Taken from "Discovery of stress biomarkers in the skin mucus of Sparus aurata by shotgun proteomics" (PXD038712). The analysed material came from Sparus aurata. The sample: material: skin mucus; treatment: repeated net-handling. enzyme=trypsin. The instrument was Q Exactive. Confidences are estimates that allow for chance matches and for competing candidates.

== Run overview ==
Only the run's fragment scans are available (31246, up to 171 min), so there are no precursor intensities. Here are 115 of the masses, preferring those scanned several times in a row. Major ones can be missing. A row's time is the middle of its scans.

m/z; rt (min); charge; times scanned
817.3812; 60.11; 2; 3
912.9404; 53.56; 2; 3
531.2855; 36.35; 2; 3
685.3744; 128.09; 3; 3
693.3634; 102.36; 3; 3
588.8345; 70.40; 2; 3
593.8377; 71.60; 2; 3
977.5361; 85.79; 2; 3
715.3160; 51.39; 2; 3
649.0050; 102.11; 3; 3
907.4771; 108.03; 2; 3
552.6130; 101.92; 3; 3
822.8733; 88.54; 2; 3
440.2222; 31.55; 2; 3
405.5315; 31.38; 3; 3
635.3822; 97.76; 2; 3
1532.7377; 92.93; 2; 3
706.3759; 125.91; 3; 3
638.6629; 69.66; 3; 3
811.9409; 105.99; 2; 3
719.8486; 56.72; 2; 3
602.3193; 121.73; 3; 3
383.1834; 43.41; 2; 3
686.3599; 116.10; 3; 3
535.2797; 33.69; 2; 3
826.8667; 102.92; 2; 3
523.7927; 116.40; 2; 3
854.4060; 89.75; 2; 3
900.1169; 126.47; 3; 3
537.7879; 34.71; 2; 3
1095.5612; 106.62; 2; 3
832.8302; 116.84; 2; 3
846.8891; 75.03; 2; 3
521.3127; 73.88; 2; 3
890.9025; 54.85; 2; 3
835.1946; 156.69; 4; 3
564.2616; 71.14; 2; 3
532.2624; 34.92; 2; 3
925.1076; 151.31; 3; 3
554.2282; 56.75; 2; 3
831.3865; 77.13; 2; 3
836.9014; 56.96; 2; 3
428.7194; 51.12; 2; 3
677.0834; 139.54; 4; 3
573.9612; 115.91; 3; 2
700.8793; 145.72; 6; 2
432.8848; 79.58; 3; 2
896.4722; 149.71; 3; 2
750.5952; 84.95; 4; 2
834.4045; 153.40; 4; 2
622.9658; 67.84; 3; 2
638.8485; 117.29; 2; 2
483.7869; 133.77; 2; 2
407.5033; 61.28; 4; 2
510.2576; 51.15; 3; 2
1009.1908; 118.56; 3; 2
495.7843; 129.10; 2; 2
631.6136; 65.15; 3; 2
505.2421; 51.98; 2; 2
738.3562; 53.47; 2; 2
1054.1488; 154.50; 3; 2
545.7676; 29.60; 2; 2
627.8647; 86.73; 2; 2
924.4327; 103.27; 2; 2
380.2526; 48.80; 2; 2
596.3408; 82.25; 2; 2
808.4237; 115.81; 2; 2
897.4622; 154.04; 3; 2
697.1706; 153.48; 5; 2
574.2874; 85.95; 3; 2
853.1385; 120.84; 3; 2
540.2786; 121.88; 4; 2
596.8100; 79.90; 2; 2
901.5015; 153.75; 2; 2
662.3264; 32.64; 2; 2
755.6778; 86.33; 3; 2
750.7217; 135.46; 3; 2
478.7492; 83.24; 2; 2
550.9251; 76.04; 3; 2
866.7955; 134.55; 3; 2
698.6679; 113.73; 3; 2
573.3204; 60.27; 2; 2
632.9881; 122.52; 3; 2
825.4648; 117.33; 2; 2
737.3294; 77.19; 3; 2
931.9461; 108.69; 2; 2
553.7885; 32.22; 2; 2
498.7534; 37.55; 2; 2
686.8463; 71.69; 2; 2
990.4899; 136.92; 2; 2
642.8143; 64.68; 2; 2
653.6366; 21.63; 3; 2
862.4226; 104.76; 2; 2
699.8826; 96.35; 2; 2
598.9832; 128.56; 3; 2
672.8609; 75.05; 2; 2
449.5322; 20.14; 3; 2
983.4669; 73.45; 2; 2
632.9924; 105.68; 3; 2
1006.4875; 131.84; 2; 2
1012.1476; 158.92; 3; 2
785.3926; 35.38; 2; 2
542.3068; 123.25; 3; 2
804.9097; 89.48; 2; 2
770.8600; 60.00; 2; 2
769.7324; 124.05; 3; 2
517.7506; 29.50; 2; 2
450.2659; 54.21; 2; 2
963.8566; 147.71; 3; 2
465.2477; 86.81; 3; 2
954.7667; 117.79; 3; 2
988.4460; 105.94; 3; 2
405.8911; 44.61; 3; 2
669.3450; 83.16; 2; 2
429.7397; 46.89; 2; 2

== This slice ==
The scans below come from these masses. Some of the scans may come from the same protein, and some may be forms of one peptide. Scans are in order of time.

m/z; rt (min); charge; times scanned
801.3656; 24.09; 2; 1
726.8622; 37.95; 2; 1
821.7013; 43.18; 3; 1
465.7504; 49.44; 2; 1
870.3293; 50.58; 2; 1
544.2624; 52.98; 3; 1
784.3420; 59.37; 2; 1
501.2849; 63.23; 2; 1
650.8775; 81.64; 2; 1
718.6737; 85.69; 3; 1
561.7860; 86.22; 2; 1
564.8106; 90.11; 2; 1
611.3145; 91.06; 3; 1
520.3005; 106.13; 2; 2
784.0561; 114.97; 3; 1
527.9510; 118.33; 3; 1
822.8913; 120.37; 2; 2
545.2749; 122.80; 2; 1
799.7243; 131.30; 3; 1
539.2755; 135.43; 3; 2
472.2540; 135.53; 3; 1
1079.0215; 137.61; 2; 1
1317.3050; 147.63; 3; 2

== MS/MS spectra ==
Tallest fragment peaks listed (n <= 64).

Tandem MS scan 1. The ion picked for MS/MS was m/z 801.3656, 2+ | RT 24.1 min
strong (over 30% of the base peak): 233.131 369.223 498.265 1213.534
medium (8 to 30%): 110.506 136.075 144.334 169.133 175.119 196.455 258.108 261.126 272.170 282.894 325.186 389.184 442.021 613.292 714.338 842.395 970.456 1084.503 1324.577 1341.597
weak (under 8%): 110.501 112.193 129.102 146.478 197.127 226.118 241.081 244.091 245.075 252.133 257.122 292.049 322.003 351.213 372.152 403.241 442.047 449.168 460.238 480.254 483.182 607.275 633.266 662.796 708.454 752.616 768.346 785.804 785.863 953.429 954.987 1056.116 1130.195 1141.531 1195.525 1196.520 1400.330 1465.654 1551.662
Assignment: M(+15.99)LQENQQTDEPPR
Probability: 99%
Could also be: none
From: PDZ and LIM domain 1 (elfin) (PDLIM1, A0A671XU00)
Interpreted peaks: 369.223 [y3], 233.131 [a2], 498.265 [y4], 1213.534 [y10], 842.395 [y7], 1084.503 [y9], 389.184 [b3], 714.338 [y6], 175.119 [y1], 970.456 [y8], 325.186 [b3-CH4SO], 1341.597 [y11], 261.126 [b2], 1324.577 [y11-NH3], 272.170 [y2], 258.108 [int QE], 613.292 [y5], 372.152 [int QEN], 1196.520 [y10-NH3], 1195.525 [y10-H2O], 351.213 [y3-H2O], 245.075 [int DE], 953.429 [y8-NH3], 480.254 [y4-H2O], 257.122 [int QQ], 197.127 [b2-CH4SO], 607.275 [y10^2], 244.091 [int EN]

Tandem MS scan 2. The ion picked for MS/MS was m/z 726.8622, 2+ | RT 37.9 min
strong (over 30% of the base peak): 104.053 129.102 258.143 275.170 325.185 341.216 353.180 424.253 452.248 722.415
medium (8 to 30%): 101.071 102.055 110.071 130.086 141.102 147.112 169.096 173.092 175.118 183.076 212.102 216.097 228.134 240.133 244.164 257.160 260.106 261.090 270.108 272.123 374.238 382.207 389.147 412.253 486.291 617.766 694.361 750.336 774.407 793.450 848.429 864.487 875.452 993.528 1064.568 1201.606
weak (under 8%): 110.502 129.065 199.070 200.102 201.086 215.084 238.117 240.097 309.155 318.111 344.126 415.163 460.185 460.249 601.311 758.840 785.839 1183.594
Assignment: AGMEAEAAPAAAAPPK
Probability: 99%
Could also be: none
From: Chromosome 11 open reading frame 98 (C11orf98, A0A671WU26)
Interpreted peaks: 341.216 [y3], 104.053 [imm. M], 722.415 [y8], 129.102 [y1-H2O], 147.112 [y1], 864.487 [y10], 793.450 [y9], 101.071 [a2], 1064.568 [y12], 240.133 [int AAP], 102.055 [imm. E], 130.086 [y1-NH3], 244.164 [y2], 412.253 [y4], 993.528 [y11], 260.106 [b3], 382.207 [int PAAAA], 272.123 [int AEA], 389.147 [b4], 318.111 [int GME], 460.185 [b5], 129.065 [b2]

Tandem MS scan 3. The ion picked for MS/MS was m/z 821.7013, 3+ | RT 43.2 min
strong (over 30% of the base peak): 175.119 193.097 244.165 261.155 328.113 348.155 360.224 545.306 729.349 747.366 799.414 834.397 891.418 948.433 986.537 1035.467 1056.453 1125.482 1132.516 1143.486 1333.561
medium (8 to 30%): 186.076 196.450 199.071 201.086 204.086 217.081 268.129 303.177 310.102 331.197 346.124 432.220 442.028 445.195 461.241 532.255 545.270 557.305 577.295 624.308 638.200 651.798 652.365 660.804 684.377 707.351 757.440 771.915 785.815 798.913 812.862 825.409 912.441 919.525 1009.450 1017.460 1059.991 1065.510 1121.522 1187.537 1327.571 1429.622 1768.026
Assignment: (+42.01)-SSEVQRPDDSPSTSGGSSDIEQR
Probability: 99%
Could also be: none
From: E2 ubiquitin-conjugating enzyme (LOC115567834, A0A671WMI5)
Interpreted peaks: 948.433 [y9], 1143.486 [b10], 1035.467 [y10], 729.349 [b6], 1056.453 [b9], 891.418 [y8], 175.119 [y1], 545.306 [y4], 747.366 [y6], 1125.482 [b10-H2O], 328.113 [b3-H2O], 834.397 [y7], 432.220 [y3], 199.071 [b2-H2O], 217.081 [b2], 346.124 [b3], 660.804 [y13^2], 303.177 [y2], 1017.460 [y10-H2O], 1327.571 [b12], 445.195 [b4], 651.798 [y13-H2O^2]

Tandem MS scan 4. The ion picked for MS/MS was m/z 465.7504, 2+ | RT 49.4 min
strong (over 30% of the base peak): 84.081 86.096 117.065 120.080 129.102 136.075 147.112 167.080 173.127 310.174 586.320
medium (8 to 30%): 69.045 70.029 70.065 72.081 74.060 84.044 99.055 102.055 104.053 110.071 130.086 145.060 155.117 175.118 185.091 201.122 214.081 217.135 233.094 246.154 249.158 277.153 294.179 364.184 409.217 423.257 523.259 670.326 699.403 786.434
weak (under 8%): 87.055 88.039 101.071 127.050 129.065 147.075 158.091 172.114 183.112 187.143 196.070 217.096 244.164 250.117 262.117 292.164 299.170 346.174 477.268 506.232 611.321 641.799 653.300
Assignment: GSSIYLYK
Probability: 99%
Could also be: none
From: NACHT domain-containing protein (A0A671WF72)
Interpreted peaks: 86.096 [imm. L/I], 129.102 [y1-H2O], 84.081 [imm. K-NH3], 310.174 [y2], 136.075 [imm. Y], 147.112 [y1], 586.320 [y4], 117.065 [a2], 145.060 [b2], 130.086 [y1-NH3], 423.257 [y3], 364.184 [int SIY], 214.081 [b3-H2O], 786.434 [y6], 699.403 [y5], 292.164 [y2-H2O], 127.050 [b2-H2O], 346.174 [int SIY-H2O], 477.268 [int SIYL]

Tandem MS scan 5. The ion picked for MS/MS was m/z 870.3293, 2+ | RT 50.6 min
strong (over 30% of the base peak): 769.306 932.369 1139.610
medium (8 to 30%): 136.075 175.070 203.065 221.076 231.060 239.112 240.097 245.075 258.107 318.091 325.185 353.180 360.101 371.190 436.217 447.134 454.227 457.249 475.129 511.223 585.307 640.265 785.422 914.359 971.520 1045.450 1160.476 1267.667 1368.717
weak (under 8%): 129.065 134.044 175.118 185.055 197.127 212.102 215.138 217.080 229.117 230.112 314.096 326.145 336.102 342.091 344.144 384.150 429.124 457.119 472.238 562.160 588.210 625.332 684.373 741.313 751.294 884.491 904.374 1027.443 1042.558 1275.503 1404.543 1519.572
Assignment: THSNAEEYLDDEDSD
Probability: 99%
Could also be: none
From: Osteoclast-stimulating factor 1 (OSTF1, A0A671UW34)
Interpreted peaks: 769.306 [b7], 932.369 [b8], 203.065 [y2-H2O], 221.076 [y2], 1045.450 [b9], 360.101 [int DDE], 640.265 [b6], 239.112 [b2], 136.075 [imm. Y], 511.223 [b5], 318.091 [y3-H2O], 1160.476 [b10], 475.129 [int DDED], 914.359 [b8-H2O], 447.134 [y4-H2O], 751.294 [b7-H2O], 1275.503 [b11], 562.160 [y5-H2O], 134.044 [y1], 342.091 [int DDE-H2O], 904.374 [a8], 1027.443 [b9-H2O], 1404.543 [b12], 344.144 [int LDD], 336.102 [y3], 326.145 [b3], 741.313 [a7], 1519.572 [b13]

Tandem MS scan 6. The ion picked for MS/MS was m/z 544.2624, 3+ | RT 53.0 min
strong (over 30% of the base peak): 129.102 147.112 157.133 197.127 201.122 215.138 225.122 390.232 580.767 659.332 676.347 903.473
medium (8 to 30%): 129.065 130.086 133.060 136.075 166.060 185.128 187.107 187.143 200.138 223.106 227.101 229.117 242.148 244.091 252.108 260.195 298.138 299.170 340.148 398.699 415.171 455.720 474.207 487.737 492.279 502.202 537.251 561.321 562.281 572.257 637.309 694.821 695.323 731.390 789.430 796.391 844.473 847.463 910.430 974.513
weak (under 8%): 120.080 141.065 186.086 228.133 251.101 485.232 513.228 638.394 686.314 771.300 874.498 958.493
Assignment: ELDLSYNHPGDSGVK
Probability: 99%
Could also be: none
From: a variant or close relative of NACHT domain-containing protein (A0A671WF72)
Interpreted peaks: 659.332 [y7], 215.138 [a2], 580.767 [y11^2], 201.122 [int LS], 147.112 [y1], 390.232 [y4], 225.122 [b2-H2O], 129.102 [y1-H2O], 130.086 [y1-NH3], 136.075 [imm. Y], 340.148 [b3-H2O], 796.391 [y8], 223.106 [int SY-CO], 694.821 [y13^2], 695.323 [y13^2 13C], 229.117 [int LD], 537.251 [y10^2], 637.309 [y12^2], 187.107 [y4-NH3^2], 910.430 [y9], 502.202 [int SYNH], 572.257 [y11-NH3^2], 252.108 [int NH], 562.281 [y6], 455.720 [y9^2], 398.699 [y8^2], 415.171 [int YNH], 513.228 [int PGDSGV], 686.314 [y13-NH3^2], 251.101 [int SY]

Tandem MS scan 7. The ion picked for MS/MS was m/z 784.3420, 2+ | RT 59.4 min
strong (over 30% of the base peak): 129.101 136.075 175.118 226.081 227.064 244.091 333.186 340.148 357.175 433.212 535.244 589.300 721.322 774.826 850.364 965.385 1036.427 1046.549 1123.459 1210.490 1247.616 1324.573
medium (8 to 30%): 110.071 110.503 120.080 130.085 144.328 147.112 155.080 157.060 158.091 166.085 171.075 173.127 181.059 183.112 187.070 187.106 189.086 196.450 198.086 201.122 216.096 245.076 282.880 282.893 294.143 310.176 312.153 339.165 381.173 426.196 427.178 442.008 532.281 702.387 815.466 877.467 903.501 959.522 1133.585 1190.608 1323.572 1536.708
Assignment: QDLSSADEWSDGTR at M+1
Probability: 99%
Could also be: none
From: Lymphocyte antigen 75 (LY75, A0A671XYD7)
Interpreted peaks: 244.091 [b2], 1210.490 [y11], 1123.459 [y10], 333.186 [y3], 175.118 [y1], 721.322 [y6], 965.385 [y8], 850.364 [y7], 227.064 [b2-NH3], 535.244 [y5], 774.826 [precursor-H2O^2], 357.175 [b3], 340.148 [b3-NH3], 1036.427 [y9], 226.081 [b2-H2O], 1324.573 [y12 13C], 1323.572 [y12], 339.165 [b3-H2O], 173.127 [int LS-CO], 201.122 [int LS], 216.096 [a2], 426.196 [b4-H2O], 245.076 [int DE], 427.178 [b4-NH3], 158.091 [y1-NH3], 183.112 [int LS-H2O], 187.070 [int AD]

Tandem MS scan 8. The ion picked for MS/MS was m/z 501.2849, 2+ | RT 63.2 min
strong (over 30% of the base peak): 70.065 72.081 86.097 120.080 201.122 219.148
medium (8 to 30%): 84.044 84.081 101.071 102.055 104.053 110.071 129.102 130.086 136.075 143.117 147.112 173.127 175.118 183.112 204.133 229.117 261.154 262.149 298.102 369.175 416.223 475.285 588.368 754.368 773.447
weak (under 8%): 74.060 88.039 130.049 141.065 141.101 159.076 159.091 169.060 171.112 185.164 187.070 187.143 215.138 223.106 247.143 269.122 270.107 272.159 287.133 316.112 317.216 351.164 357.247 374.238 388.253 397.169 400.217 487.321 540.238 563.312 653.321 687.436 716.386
Assignment: DIGTQILNK
Probability: 99%
Could also be: none
From: Rab7a interacting mon1-ccz1 complex subunit 1 (RIMOC1, A0A671V3B4)
Interpreted peaks: 86.097 [imm. L/I], 201.122 [a2], 129.102 [y1-H2O], 84.081 [imm. K-NH3], 147.112 [y1], 101.071 [imm. Q], 773.447 [y7], 84.044 [imm. Q-NH3], 229.117 [b2], 130.086 [y1-NH3], 369.175 [b4-H2O], 261.154 [y2], 287.133 [int GTQ], 74.060 [imm. T], 400.217 [int IGTQ], 374.238 [y3], 269.122 [int GTQ-H2O], 88.039 [a1], 487.321 [y4], 272.159 [int IGT]

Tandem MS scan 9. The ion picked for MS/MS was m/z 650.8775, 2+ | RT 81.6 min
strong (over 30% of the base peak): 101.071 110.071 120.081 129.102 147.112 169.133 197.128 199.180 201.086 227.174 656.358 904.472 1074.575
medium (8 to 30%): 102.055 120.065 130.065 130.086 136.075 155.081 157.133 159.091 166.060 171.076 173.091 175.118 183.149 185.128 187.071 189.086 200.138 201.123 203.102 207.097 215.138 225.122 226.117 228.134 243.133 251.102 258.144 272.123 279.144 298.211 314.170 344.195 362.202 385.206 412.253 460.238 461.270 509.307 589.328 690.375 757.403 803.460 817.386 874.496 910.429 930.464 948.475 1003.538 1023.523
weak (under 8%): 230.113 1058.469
Assignment: LLAEALTQVSQK
Probability: 99%
Could also be: none
From: Protein kinase C (PRKCD, A0A671W994)
Interpreted peaks: 199.180 [a2], 227.174 [b2], 1074.575 [y10], 129.102 [y1-H2O], 147.112 [y1], 101.071 [imm. Q], 690.375 [y6], 102.055 [imm. E], 874.496 [y8], 362.202 [y3], 803.460 [y7], 1003.538 [y9], 130.086 [y1-NH3], 272.123 [int AEA], 461.270 [y4], 298.211 [b3], 385.206 [int LAEA], 589.328 [y5], 344.195 [y3-H2O], 314.170 [int LAE], 258.144 [y2-NH3]

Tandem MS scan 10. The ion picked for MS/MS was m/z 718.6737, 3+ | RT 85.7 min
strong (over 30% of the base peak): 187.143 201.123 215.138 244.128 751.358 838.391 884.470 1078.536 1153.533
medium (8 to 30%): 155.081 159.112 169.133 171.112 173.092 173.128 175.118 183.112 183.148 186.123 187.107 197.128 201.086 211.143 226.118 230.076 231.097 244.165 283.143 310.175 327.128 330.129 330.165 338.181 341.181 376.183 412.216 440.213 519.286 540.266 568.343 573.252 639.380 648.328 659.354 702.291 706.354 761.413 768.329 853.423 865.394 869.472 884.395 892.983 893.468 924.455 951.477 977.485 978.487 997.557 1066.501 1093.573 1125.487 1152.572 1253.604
Assignment: TAAEAEEVTVSDLSPNTEYK
Probability: 99%
Could also be: none
From: NACHT domain-containing protein (A0A671WF72)
Interpreted peaks: 751.358 [y6], 838.391 [y7], 244.128 [b3], 1153.533 [y10], 173.092 [b2], 702.291 [b7], 226.118 [b3-H2O], 951.477 [y8], 884.395 [b9-H2O], 1066.501 [y9], 412.216 [int LSPN], 330.129 [int EAE], 573.252 [b6], 540.266 [y4], 330.165 [int EVT], 310.175 [y2], 376.183 [y6^2], 155.081 [b2-H2O]

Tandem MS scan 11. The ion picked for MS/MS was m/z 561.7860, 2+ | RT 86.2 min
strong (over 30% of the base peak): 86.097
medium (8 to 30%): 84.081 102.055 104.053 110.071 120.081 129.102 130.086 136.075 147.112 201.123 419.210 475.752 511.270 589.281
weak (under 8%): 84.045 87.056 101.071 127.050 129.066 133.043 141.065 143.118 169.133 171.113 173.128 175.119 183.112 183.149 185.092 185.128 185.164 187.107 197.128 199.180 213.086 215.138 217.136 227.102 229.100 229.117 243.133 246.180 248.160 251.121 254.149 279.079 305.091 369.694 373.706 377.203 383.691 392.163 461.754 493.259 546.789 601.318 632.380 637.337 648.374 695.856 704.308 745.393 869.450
Assignment: C(+57.02)GSGIVGM(+15.99)VVK
Probability: 90%
Could also be: none
From: PDZ and LIM domain 1 (elfin) (PDLIM1, A0A671XU00)
Interpreted peaks: 86.097 [imm. L/I], 129.102 [y1-H2O], 147.112 [y1], 84.081 [imm. K-NH3], 130.086 [y1-NH3], 104.053 [imm. M], 133.043 [a1], 246.180 [y2], 648.374 [y6], 305.091 [b3]

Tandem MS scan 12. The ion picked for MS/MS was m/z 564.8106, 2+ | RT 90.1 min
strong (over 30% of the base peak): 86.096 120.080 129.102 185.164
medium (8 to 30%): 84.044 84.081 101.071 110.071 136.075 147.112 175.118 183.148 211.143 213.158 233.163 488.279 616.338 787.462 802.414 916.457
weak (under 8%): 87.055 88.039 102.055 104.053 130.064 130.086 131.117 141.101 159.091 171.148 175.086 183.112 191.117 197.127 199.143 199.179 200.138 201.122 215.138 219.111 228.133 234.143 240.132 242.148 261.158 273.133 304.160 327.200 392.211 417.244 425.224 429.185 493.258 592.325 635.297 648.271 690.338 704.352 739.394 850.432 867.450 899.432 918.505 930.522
Assignment: VINWQALER
Probability: 99%
Could also be: none
From: Protein kinase C (PRKCD, A0A671W994)
Interpreted peaks: 86.096 [imm. L/I], 185.164 [a2], 916.457 [y7], 175.118 [y1], 213.158 [b2], 101.071 [imm. Q], 802.414 [y6], 84.044 [imm. E-H2O], 616.338 [y5], 488.279 [y4], 102.055 [imm. E], 327.200 [b3], 159.091 [imm. W], 87.055 [imm. N], 899.432 [y7-NH3], 417.244 [y3], 429.185 [int NWQ], 304.160 [y2]

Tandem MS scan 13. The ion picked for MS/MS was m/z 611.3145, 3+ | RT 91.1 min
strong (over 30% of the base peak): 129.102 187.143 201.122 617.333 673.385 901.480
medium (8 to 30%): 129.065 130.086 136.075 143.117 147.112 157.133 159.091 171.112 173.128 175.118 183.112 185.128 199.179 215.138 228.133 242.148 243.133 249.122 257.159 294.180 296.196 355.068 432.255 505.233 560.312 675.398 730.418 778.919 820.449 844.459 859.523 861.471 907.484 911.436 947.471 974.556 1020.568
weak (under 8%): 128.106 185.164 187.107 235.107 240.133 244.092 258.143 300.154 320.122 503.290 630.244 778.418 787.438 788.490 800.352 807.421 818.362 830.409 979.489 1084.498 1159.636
Assignment: SSSGGTGGGIGLGGGLGGAGTVR
Probability: 90%
Could also be: none
From: Keratin 15 (krt94, A0A671TYG0) (or a close relative)
Interpreted peaks: 617.333 [y7], 901.480 [y11], 560.312 [y6], 175.118 [y1], 432.255 [y4], 257.159 [y2-NH3], 844.459 [y10], 228.133 [int GGI], 730.418 [y8], 800.352 [b11-H2O], 258.143 [int GTV], 240.133 [int GTV-H2O], 503.290 [y5], 787.438 [y9], 818.362 [b11], 630.244 [b9-H2O], 1084.498 [b15-H2O], 244.092 [b3-H2O]

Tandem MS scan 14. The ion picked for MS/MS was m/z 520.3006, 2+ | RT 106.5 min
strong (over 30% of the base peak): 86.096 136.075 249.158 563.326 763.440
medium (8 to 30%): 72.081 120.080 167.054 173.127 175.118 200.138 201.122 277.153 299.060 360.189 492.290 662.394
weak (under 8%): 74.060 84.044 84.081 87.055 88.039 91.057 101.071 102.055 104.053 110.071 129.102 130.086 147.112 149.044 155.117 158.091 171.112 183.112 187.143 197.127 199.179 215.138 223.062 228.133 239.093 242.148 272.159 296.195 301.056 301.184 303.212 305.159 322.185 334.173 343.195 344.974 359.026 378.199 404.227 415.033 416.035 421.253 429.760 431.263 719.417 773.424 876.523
Assignment: YLSLQLFR
Probability: 90%
Could also be: none
From: non-specific serine/threonine protein kinase (LOC115575871, A0A671WXM7)
Interpreted peaks: 136.075 [imm. Y], 249.158 [a2], 763.440 [y6], 86.096 [imm. L/I], 563.326 [y4], 277.153 [b2], 173.127 [int LS-CO], 175.118 [y1], 120.080 [imm. F], 201.122 [int LS], 305.159 [y2-NH3], 876.523 [y7], 183.112 [int LS-H2O], 322.185 [y2], 84.044 [imm. Q-NH3], 242.148 [int LQ], 429.760 [y7-H2O^2], 158.091 [y1-NH3], 101.071 [imm. Q]

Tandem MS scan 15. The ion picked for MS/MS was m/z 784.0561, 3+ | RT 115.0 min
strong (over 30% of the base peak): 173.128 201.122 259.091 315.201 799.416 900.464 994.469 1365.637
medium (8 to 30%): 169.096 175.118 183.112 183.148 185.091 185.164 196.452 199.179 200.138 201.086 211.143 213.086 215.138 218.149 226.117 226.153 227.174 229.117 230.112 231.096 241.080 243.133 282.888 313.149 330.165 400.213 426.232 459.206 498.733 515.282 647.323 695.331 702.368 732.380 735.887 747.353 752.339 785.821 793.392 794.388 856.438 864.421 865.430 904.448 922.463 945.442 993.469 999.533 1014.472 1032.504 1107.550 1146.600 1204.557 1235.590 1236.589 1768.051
Assignment: SSSDKLEPTC(+57.02)VFVTPAGNWVR
Probability: 90%
Could also be: none
From: Lymphocyte antigen 75 (LY75, A0A671XYD7)
Interpreted peaks: 799.416 [y7], 900.464 [y8], 400.213 [y7^2], 175.118 [y1], 999.533 [y9], 747.353 [b7], 1146.600 [y10], 226.117 [int PAG], 702.368 [y6], 793.392 [y14-H2O^2], 1204.557 [b11], 945.442 [b9]

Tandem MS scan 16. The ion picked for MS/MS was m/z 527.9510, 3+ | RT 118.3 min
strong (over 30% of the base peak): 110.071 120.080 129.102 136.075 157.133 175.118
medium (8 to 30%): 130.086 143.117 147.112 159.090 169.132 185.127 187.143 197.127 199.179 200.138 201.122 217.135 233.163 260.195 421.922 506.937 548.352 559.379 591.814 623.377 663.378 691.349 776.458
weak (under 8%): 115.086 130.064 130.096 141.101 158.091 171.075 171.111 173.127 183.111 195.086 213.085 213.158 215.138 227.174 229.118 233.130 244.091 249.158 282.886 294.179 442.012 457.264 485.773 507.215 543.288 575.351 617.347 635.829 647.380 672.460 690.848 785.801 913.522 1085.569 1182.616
Assignment: ALESPNGHLDLFLR
Probability: 99%
Could also be: none
From: NACHT domain-containing protein (A0A671WF72) (or a close relative)
Interpreted peaks: 120.080 [imm. F], 110.071 [imm. H], 157.133 [a2], 175.118 [y1], 185.127 [b2], 776.458 [y6], 663.378 [y5], 548.352 [y4], 691.349 [y12-NH3^2 13C], 158.091 [y1-NH3], 457.264 [y7^2], 690.848 [y12-NH3^2], 485.773 [y8^2], 913.522 [y7]

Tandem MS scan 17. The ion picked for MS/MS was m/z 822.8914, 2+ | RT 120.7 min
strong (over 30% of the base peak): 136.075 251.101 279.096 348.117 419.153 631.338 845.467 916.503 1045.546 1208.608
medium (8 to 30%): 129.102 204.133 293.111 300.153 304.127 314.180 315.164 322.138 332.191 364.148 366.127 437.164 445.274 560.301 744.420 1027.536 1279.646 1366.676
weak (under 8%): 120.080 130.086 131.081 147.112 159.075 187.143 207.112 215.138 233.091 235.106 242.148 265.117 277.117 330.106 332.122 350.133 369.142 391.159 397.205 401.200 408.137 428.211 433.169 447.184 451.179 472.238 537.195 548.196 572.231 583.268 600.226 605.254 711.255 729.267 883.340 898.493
Assignment: DYSAYEATIADLQGK
Probability: 99%
Could also be: none
From: Keratin 15 (krt94, A0A671TYG0) (or a close relative)
Interpreted peaks: 251.101 [a2], 348.117 [b3-H2O], 136.075 [imm. Y], 631.338 [y6], 916.503 [y9], 279.096 [b2], 419.153 [b4-H2O], 1045.546 [y10], 845.467 [y8], 1208.608 [y11], 445.274 [y4], 366.127 [b3], 744.420 [y7], 560.301 [y5], 332.191 [y3], 204.133 [y2], 293.111 [int YE], 437.164 [b4], 315.164 [y3-NH3], 1279.646 [y12], 314.180 [y3-H2O], 364.148 [int AYE], 129.102 [y1-H2O], 1027.536 [y10-H2O], 1366.676 [y13], 322.138 [int YSA], 304.127 [int YSA-H2O], 300.153 [int IAD], 235.106 [int AY], 207.112 [int AY-CO], 600.226 [b5], 159.075 [int SA], 265.117 [int YE-CO], 147.112 [y1], 451.179 [int SAYE], 242.148 [int LQ], 898.493 [y9-H2O], 401.200 [int TIAD], 215.138 [int TI], 130.086 [y1-NH3], 883.340 [b8-H2O], 729.267 [b6], 131.081 [int SA-CO], 572.231 [a5], 428.211 [int ADLQ], 711.255 [b6-H2O], 187.143 [int TI-CO]

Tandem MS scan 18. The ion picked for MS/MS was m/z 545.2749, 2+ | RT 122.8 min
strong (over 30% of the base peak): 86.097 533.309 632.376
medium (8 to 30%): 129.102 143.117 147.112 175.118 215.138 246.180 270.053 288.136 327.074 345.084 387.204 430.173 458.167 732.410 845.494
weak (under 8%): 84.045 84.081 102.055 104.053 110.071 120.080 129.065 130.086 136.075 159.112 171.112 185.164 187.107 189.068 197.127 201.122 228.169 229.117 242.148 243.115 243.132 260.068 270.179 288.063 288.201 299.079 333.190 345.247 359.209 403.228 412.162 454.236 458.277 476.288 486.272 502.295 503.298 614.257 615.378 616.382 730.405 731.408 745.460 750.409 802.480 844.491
Assignment: C(+39.99)GSGIVGMVVK
Probability: 70%
Could also be: none
From: PDZ and LIM domain 1 (elfin) (PDLIM1, A0A671XU00), if the peptide is right
Interpreted peaks: 86.097 [imm. L/I], 632.376 [y6], 533.309 [y5], 345.084 [b4], 327.074 [b4-H2O], 430.173 [a5], 288.136 [int VGM], 246.180 [y2], 147.112 [y1], 270.053 [b3-H2O], 143.117 [int GI-CO], 387.204 [int VGMV], 458.167 [b5], 129.102 [y1-H2O], 84.081 [imm. K-NH3], 130.086 [y1-NH3], 288.063 [b3], 345.247 [y3], 171.112 [int GI], 104.053 [imm. M], 189.068 [int GM], 614.257 [b7], 476.288 [y4], 260.068 [a3], 745.460 [y7], 802.480 [y8], 458.277 [y4-H2O], 270.179 [int GIV], 228.169 [y2-H2O]

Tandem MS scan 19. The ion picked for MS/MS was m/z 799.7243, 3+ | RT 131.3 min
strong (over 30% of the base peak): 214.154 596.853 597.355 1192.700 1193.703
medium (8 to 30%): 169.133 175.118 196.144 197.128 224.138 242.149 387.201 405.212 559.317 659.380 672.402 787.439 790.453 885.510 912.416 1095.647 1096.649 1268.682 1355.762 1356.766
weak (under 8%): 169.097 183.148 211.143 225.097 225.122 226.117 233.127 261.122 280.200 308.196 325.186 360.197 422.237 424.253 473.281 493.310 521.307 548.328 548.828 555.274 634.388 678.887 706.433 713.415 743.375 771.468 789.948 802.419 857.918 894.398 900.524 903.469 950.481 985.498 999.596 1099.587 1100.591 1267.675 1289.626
Assignment: SHTNPDFLPVDNC(+57.02)LQSVLGQR
Probability: 90%
Could also be: none
From: Striatin interacting protein 1 (STRIP1, A0A671TS79)
Interpreted peaks: 912.416 [b8], 175.118 [y1], 659.380 [y6], 787.439 [y7], 360.197 [y3], 473.281 [y4], 900.524 [y8], 1289.626 [y11], 225.097 [b2], 743.375 [y13^2]

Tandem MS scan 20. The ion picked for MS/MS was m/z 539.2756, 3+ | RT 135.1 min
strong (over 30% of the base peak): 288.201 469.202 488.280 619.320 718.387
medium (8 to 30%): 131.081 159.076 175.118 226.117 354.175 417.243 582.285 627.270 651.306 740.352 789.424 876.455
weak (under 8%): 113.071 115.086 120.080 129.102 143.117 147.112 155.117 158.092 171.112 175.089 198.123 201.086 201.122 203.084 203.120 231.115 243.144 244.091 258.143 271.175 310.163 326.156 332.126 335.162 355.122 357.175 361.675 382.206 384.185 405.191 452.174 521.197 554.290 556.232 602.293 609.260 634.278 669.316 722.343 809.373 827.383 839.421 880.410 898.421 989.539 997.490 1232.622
Assignment: ASPQQDLSAVMAEIR
Probability: 99%
Could also be: none
From: Keratin 15 (krt94, A0A671TYG0) (or a close relative)
Interpreted peaks: 619.320 [y5], 488.280 [y4], 288.201 [y2], 469.202 [int PQQD], 718.387 [y6], 226.117 [int PQ], 876.455 [y8], 417.243 [y3], 354.175 [int PQQ], 789.424 [y7], 175.118 [y1], 159.076 [b2], 131.081 [a2], 740.352 [b7], 627.270 [b6], 582.285 [int PQQDL], 898.421 [b9], 203.120 [int VM-CO], 271.175 [y2-NH3], 809.373 [b8-H2O], 143.117 [int AV-CO], 722.343 [b7-H2O], 880.410 [b9-H2O], 609.260 [b6-H2O], 669.316 [int PQQDLS], 310.163 [y5^2], 332.126 [int MAE], 203.084 [int MA], 827.383 [b8], 158.092 [y1-NH3], 175.089 [int MA-CO], 1232.622 [y11], 201.086 [int AE], 171.112 [int AV], 201.122 [int LS], 231.115 [int VM], 244.091 [int QD], 602.293 [y5-NH3], 989.539 [y9], 198.123 [int PQ-CO], 384.185 [b4], 997.490 [b10], 357.175 [int QDL], 258.143 [int SAV]

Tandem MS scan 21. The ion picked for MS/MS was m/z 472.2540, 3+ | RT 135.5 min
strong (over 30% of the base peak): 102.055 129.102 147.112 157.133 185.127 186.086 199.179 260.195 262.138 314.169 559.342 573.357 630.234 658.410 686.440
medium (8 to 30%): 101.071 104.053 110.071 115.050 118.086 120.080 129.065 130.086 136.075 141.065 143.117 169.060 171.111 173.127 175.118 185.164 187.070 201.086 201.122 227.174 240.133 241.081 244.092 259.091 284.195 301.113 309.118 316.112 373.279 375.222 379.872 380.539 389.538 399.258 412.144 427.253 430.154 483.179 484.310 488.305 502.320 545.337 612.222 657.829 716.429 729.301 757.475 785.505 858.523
Assignment: GGGEEEAVLAEILK
Probability: 99%
Could also be: none
From: NACHT domain-containing protein (A0A671WF72)
Interpreted peaks: 686.440 [y6], 573.357 [y5], 314.169 [int LAE], 147.112 [y1], 129.102 [y1-H2O], 102.055 [imm. E], 260.195 [y2], 630.234 [b7], 502.320 [y4], 373.279 [y3], 130.086 [y1-NH3], 427.253 [int LAEI], 612.222 [b7-H2O], 284.195 [int AVL], 484.310 [y4-H2O], 115.050 [b2], 412.144 [b5-H2O], 430.154 [b5], 244.092 [int GGE], 785.505 [y7], 316.112 [int GEE], 301.113 [b4], 729.301 [b8]

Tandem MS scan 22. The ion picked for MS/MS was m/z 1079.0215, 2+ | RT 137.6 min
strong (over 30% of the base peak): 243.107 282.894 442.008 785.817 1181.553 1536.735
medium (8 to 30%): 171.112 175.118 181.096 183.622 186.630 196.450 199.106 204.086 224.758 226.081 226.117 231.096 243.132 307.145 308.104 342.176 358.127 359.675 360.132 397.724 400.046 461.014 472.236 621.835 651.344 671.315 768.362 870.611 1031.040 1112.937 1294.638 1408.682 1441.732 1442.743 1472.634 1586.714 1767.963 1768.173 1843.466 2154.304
Assignment: FC(+57.02)QALGANLPSFTSNLEMR at M+1
Probability: 90%
Could also be: none
From: Lymphocyte antigen 75 (LY75, A0A671XYD7)
Interpreted peaks: 1181.553 [y10], 1536.735 [y14], 243.107 [int GAN], 1408.682 [y12], 175.118 [y1], 360.132 [int C(+57.02)QA], 308.104 [b2], 1294.638 [y11]

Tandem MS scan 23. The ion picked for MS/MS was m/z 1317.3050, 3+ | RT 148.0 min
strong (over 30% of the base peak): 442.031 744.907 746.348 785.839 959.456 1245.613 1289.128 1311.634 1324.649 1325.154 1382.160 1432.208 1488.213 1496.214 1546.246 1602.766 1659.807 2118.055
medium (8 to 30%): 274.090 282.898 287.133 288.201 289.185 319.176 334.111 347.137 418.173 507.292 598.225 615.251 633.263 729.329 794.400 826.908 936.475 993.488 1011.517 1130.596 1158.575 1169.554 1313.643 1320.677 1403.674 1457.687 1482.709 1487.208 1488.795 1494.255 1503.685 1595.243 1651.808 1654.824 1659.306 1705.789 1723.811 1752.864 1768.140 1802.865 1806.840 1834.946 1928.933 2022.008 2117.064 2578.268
Assignment: SQMTGQINVEVDASPQQDLSAVMAEIREQYENVAAK
Probability: 90%
Could also be: none
From: Keratin 15 (krt94, A0A671TYG0) (or a close relative)
Interpreted peaks: 1245.613 [y22^2], 1325.154 [y24^2 13C], 1496.214 [y27^2], 1602.766 [y29^2], 1382.160 [y25^2], 1659.807 [y30^2 13C], 1289.128 [y23^2], 1324.649 [y24^2], 746.348 [b7], 959.456 [b9], 1311.634 [precursor-NH3^3], 1651.808 [y14], 615.251 [b6-H2O], 1011.517 [y18^2], 287.133 [int TGQ], 1169.554 [b11-H2O], 418.173 [int QMTG], 289.185 [y3], 347.137 [b3], 794.400 [y7], 2022.008 [y18], 1487.208 [y27-H2O^2], 633.263 [b6], 729.329 [b7-NH3], 1659.306 [y30^2], 1320.677 [y11]

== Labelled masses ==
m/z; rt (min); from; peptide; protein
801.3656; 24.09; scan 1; M(+15.99)LQENQQTDEPPR; PDLIM1
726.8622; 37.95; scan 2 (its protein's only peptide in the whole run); AGMEAEAAPAAAAPPK; C11orf98 (rests on one peptide)
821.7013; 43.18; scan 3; (+42.01)-SSEVQRPDDSPSTSGGSSDIEQR; E2 ubiquitin-conjugating enzyme (A0A671WMI5)
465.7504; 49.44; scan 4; GSSIYLYK; NACHT domain-containing protein (A0A671WF72)
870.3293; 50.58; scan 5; THSNAEEYLDDEDSD; OSTF1
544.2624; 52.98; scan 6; ELDLSYNHPGDSGVK; a variant or close relative of NACHT domain-containing protein (A0A671WF72)
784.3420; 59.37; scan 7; QDLSSADEWSDGTR at M+1; LY75
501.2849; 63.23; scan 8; DIGTQILNK; RIMOC1
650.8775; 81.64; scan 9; LLAEALTQVSQK; PRKCD
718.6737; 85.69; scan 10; TAAEAEEVTVSDLSPNTEYK; NACHT domain-containing protein (A0A671WF72)
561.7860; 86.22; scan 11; C(+57.02)GSGIVGM(+15.99)VVK; PDLIM1
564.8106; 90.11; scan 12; VINWQALER; PRKCD
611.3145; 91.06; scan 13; SSSGGTGGGIGLGGGLGGAGTVR; krt94 (or a close relative)
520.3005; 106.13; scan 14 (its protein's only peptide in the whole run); YLSLQLFR; non-specific serine/threonine protein kinase (A0A671WXM7) (rests on one peptide)
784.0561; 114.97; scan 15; SSSDKLEPTC(+57.02)VFVTPAGNWVR; LY75
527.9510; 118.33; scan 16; ALESPNGHLDLFLR; NACHT domain-containing protein (A0A671WF72) (or a close relative)
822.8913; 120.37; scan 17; DYSAYEATIADLQGK; krt94 (or a close relative)
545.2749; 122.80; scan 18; C(+39.99)GSGIVGMVVK (uncertain); PDLIM1, if the peptide is right
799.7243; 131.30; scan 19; SHTNPDFLPVDNC(+57.02)LQSVLGQR; STRIP1
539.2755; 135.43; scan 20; ASPQQDLSAVMAEIR; krt94 (or a close relative)
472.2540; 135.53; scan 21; GGGEEEAVLAEILK; NACHT domain-containing protein (A0A671WF72)
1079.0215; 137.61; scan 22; FC(+57.02)QALGANLPSFTSNLEMR at M+1; LY75
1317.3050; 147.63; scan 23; SQMTGQINVEVDASPQQDLSAVMAEIREQYENVAAK; krt94 (or a close relative)

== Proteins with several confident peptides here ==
- Scans 1 and 11: 2 peptides of PDZ and LIM domain 1 (elfin) (PDLIM1, A0A671XU00). These scans cover residues 195-207 and 256-266 of its 322 residues. Scan 18 may belong here too.
- Scans 4, 6, 10, 16 and 21: 5 peptides of NACHT domain-containing protein (A0A671WF72) or of its close relatives.
- Scans 7, 15 and 22: 3 peptides of Lymphocyte antigen 75 (LY75, A0A671XYD7). These scans cover residues 675-693, 1451-1464 and 1478-1498 of its 1731 residues.
- Scans 9 and 12: 2 peptides of Protein kinase C (PRKCD, A0A671W994). These scans cover residues 354-365 and 683-691 of its 754 residues.
- Scans 13, 17, 20 and 23: 4 peptides of Keratin 15 (krt94, A0A671TYG0). These scans cover residues 13-35, 160-174 and 261-296 of its 457 residues.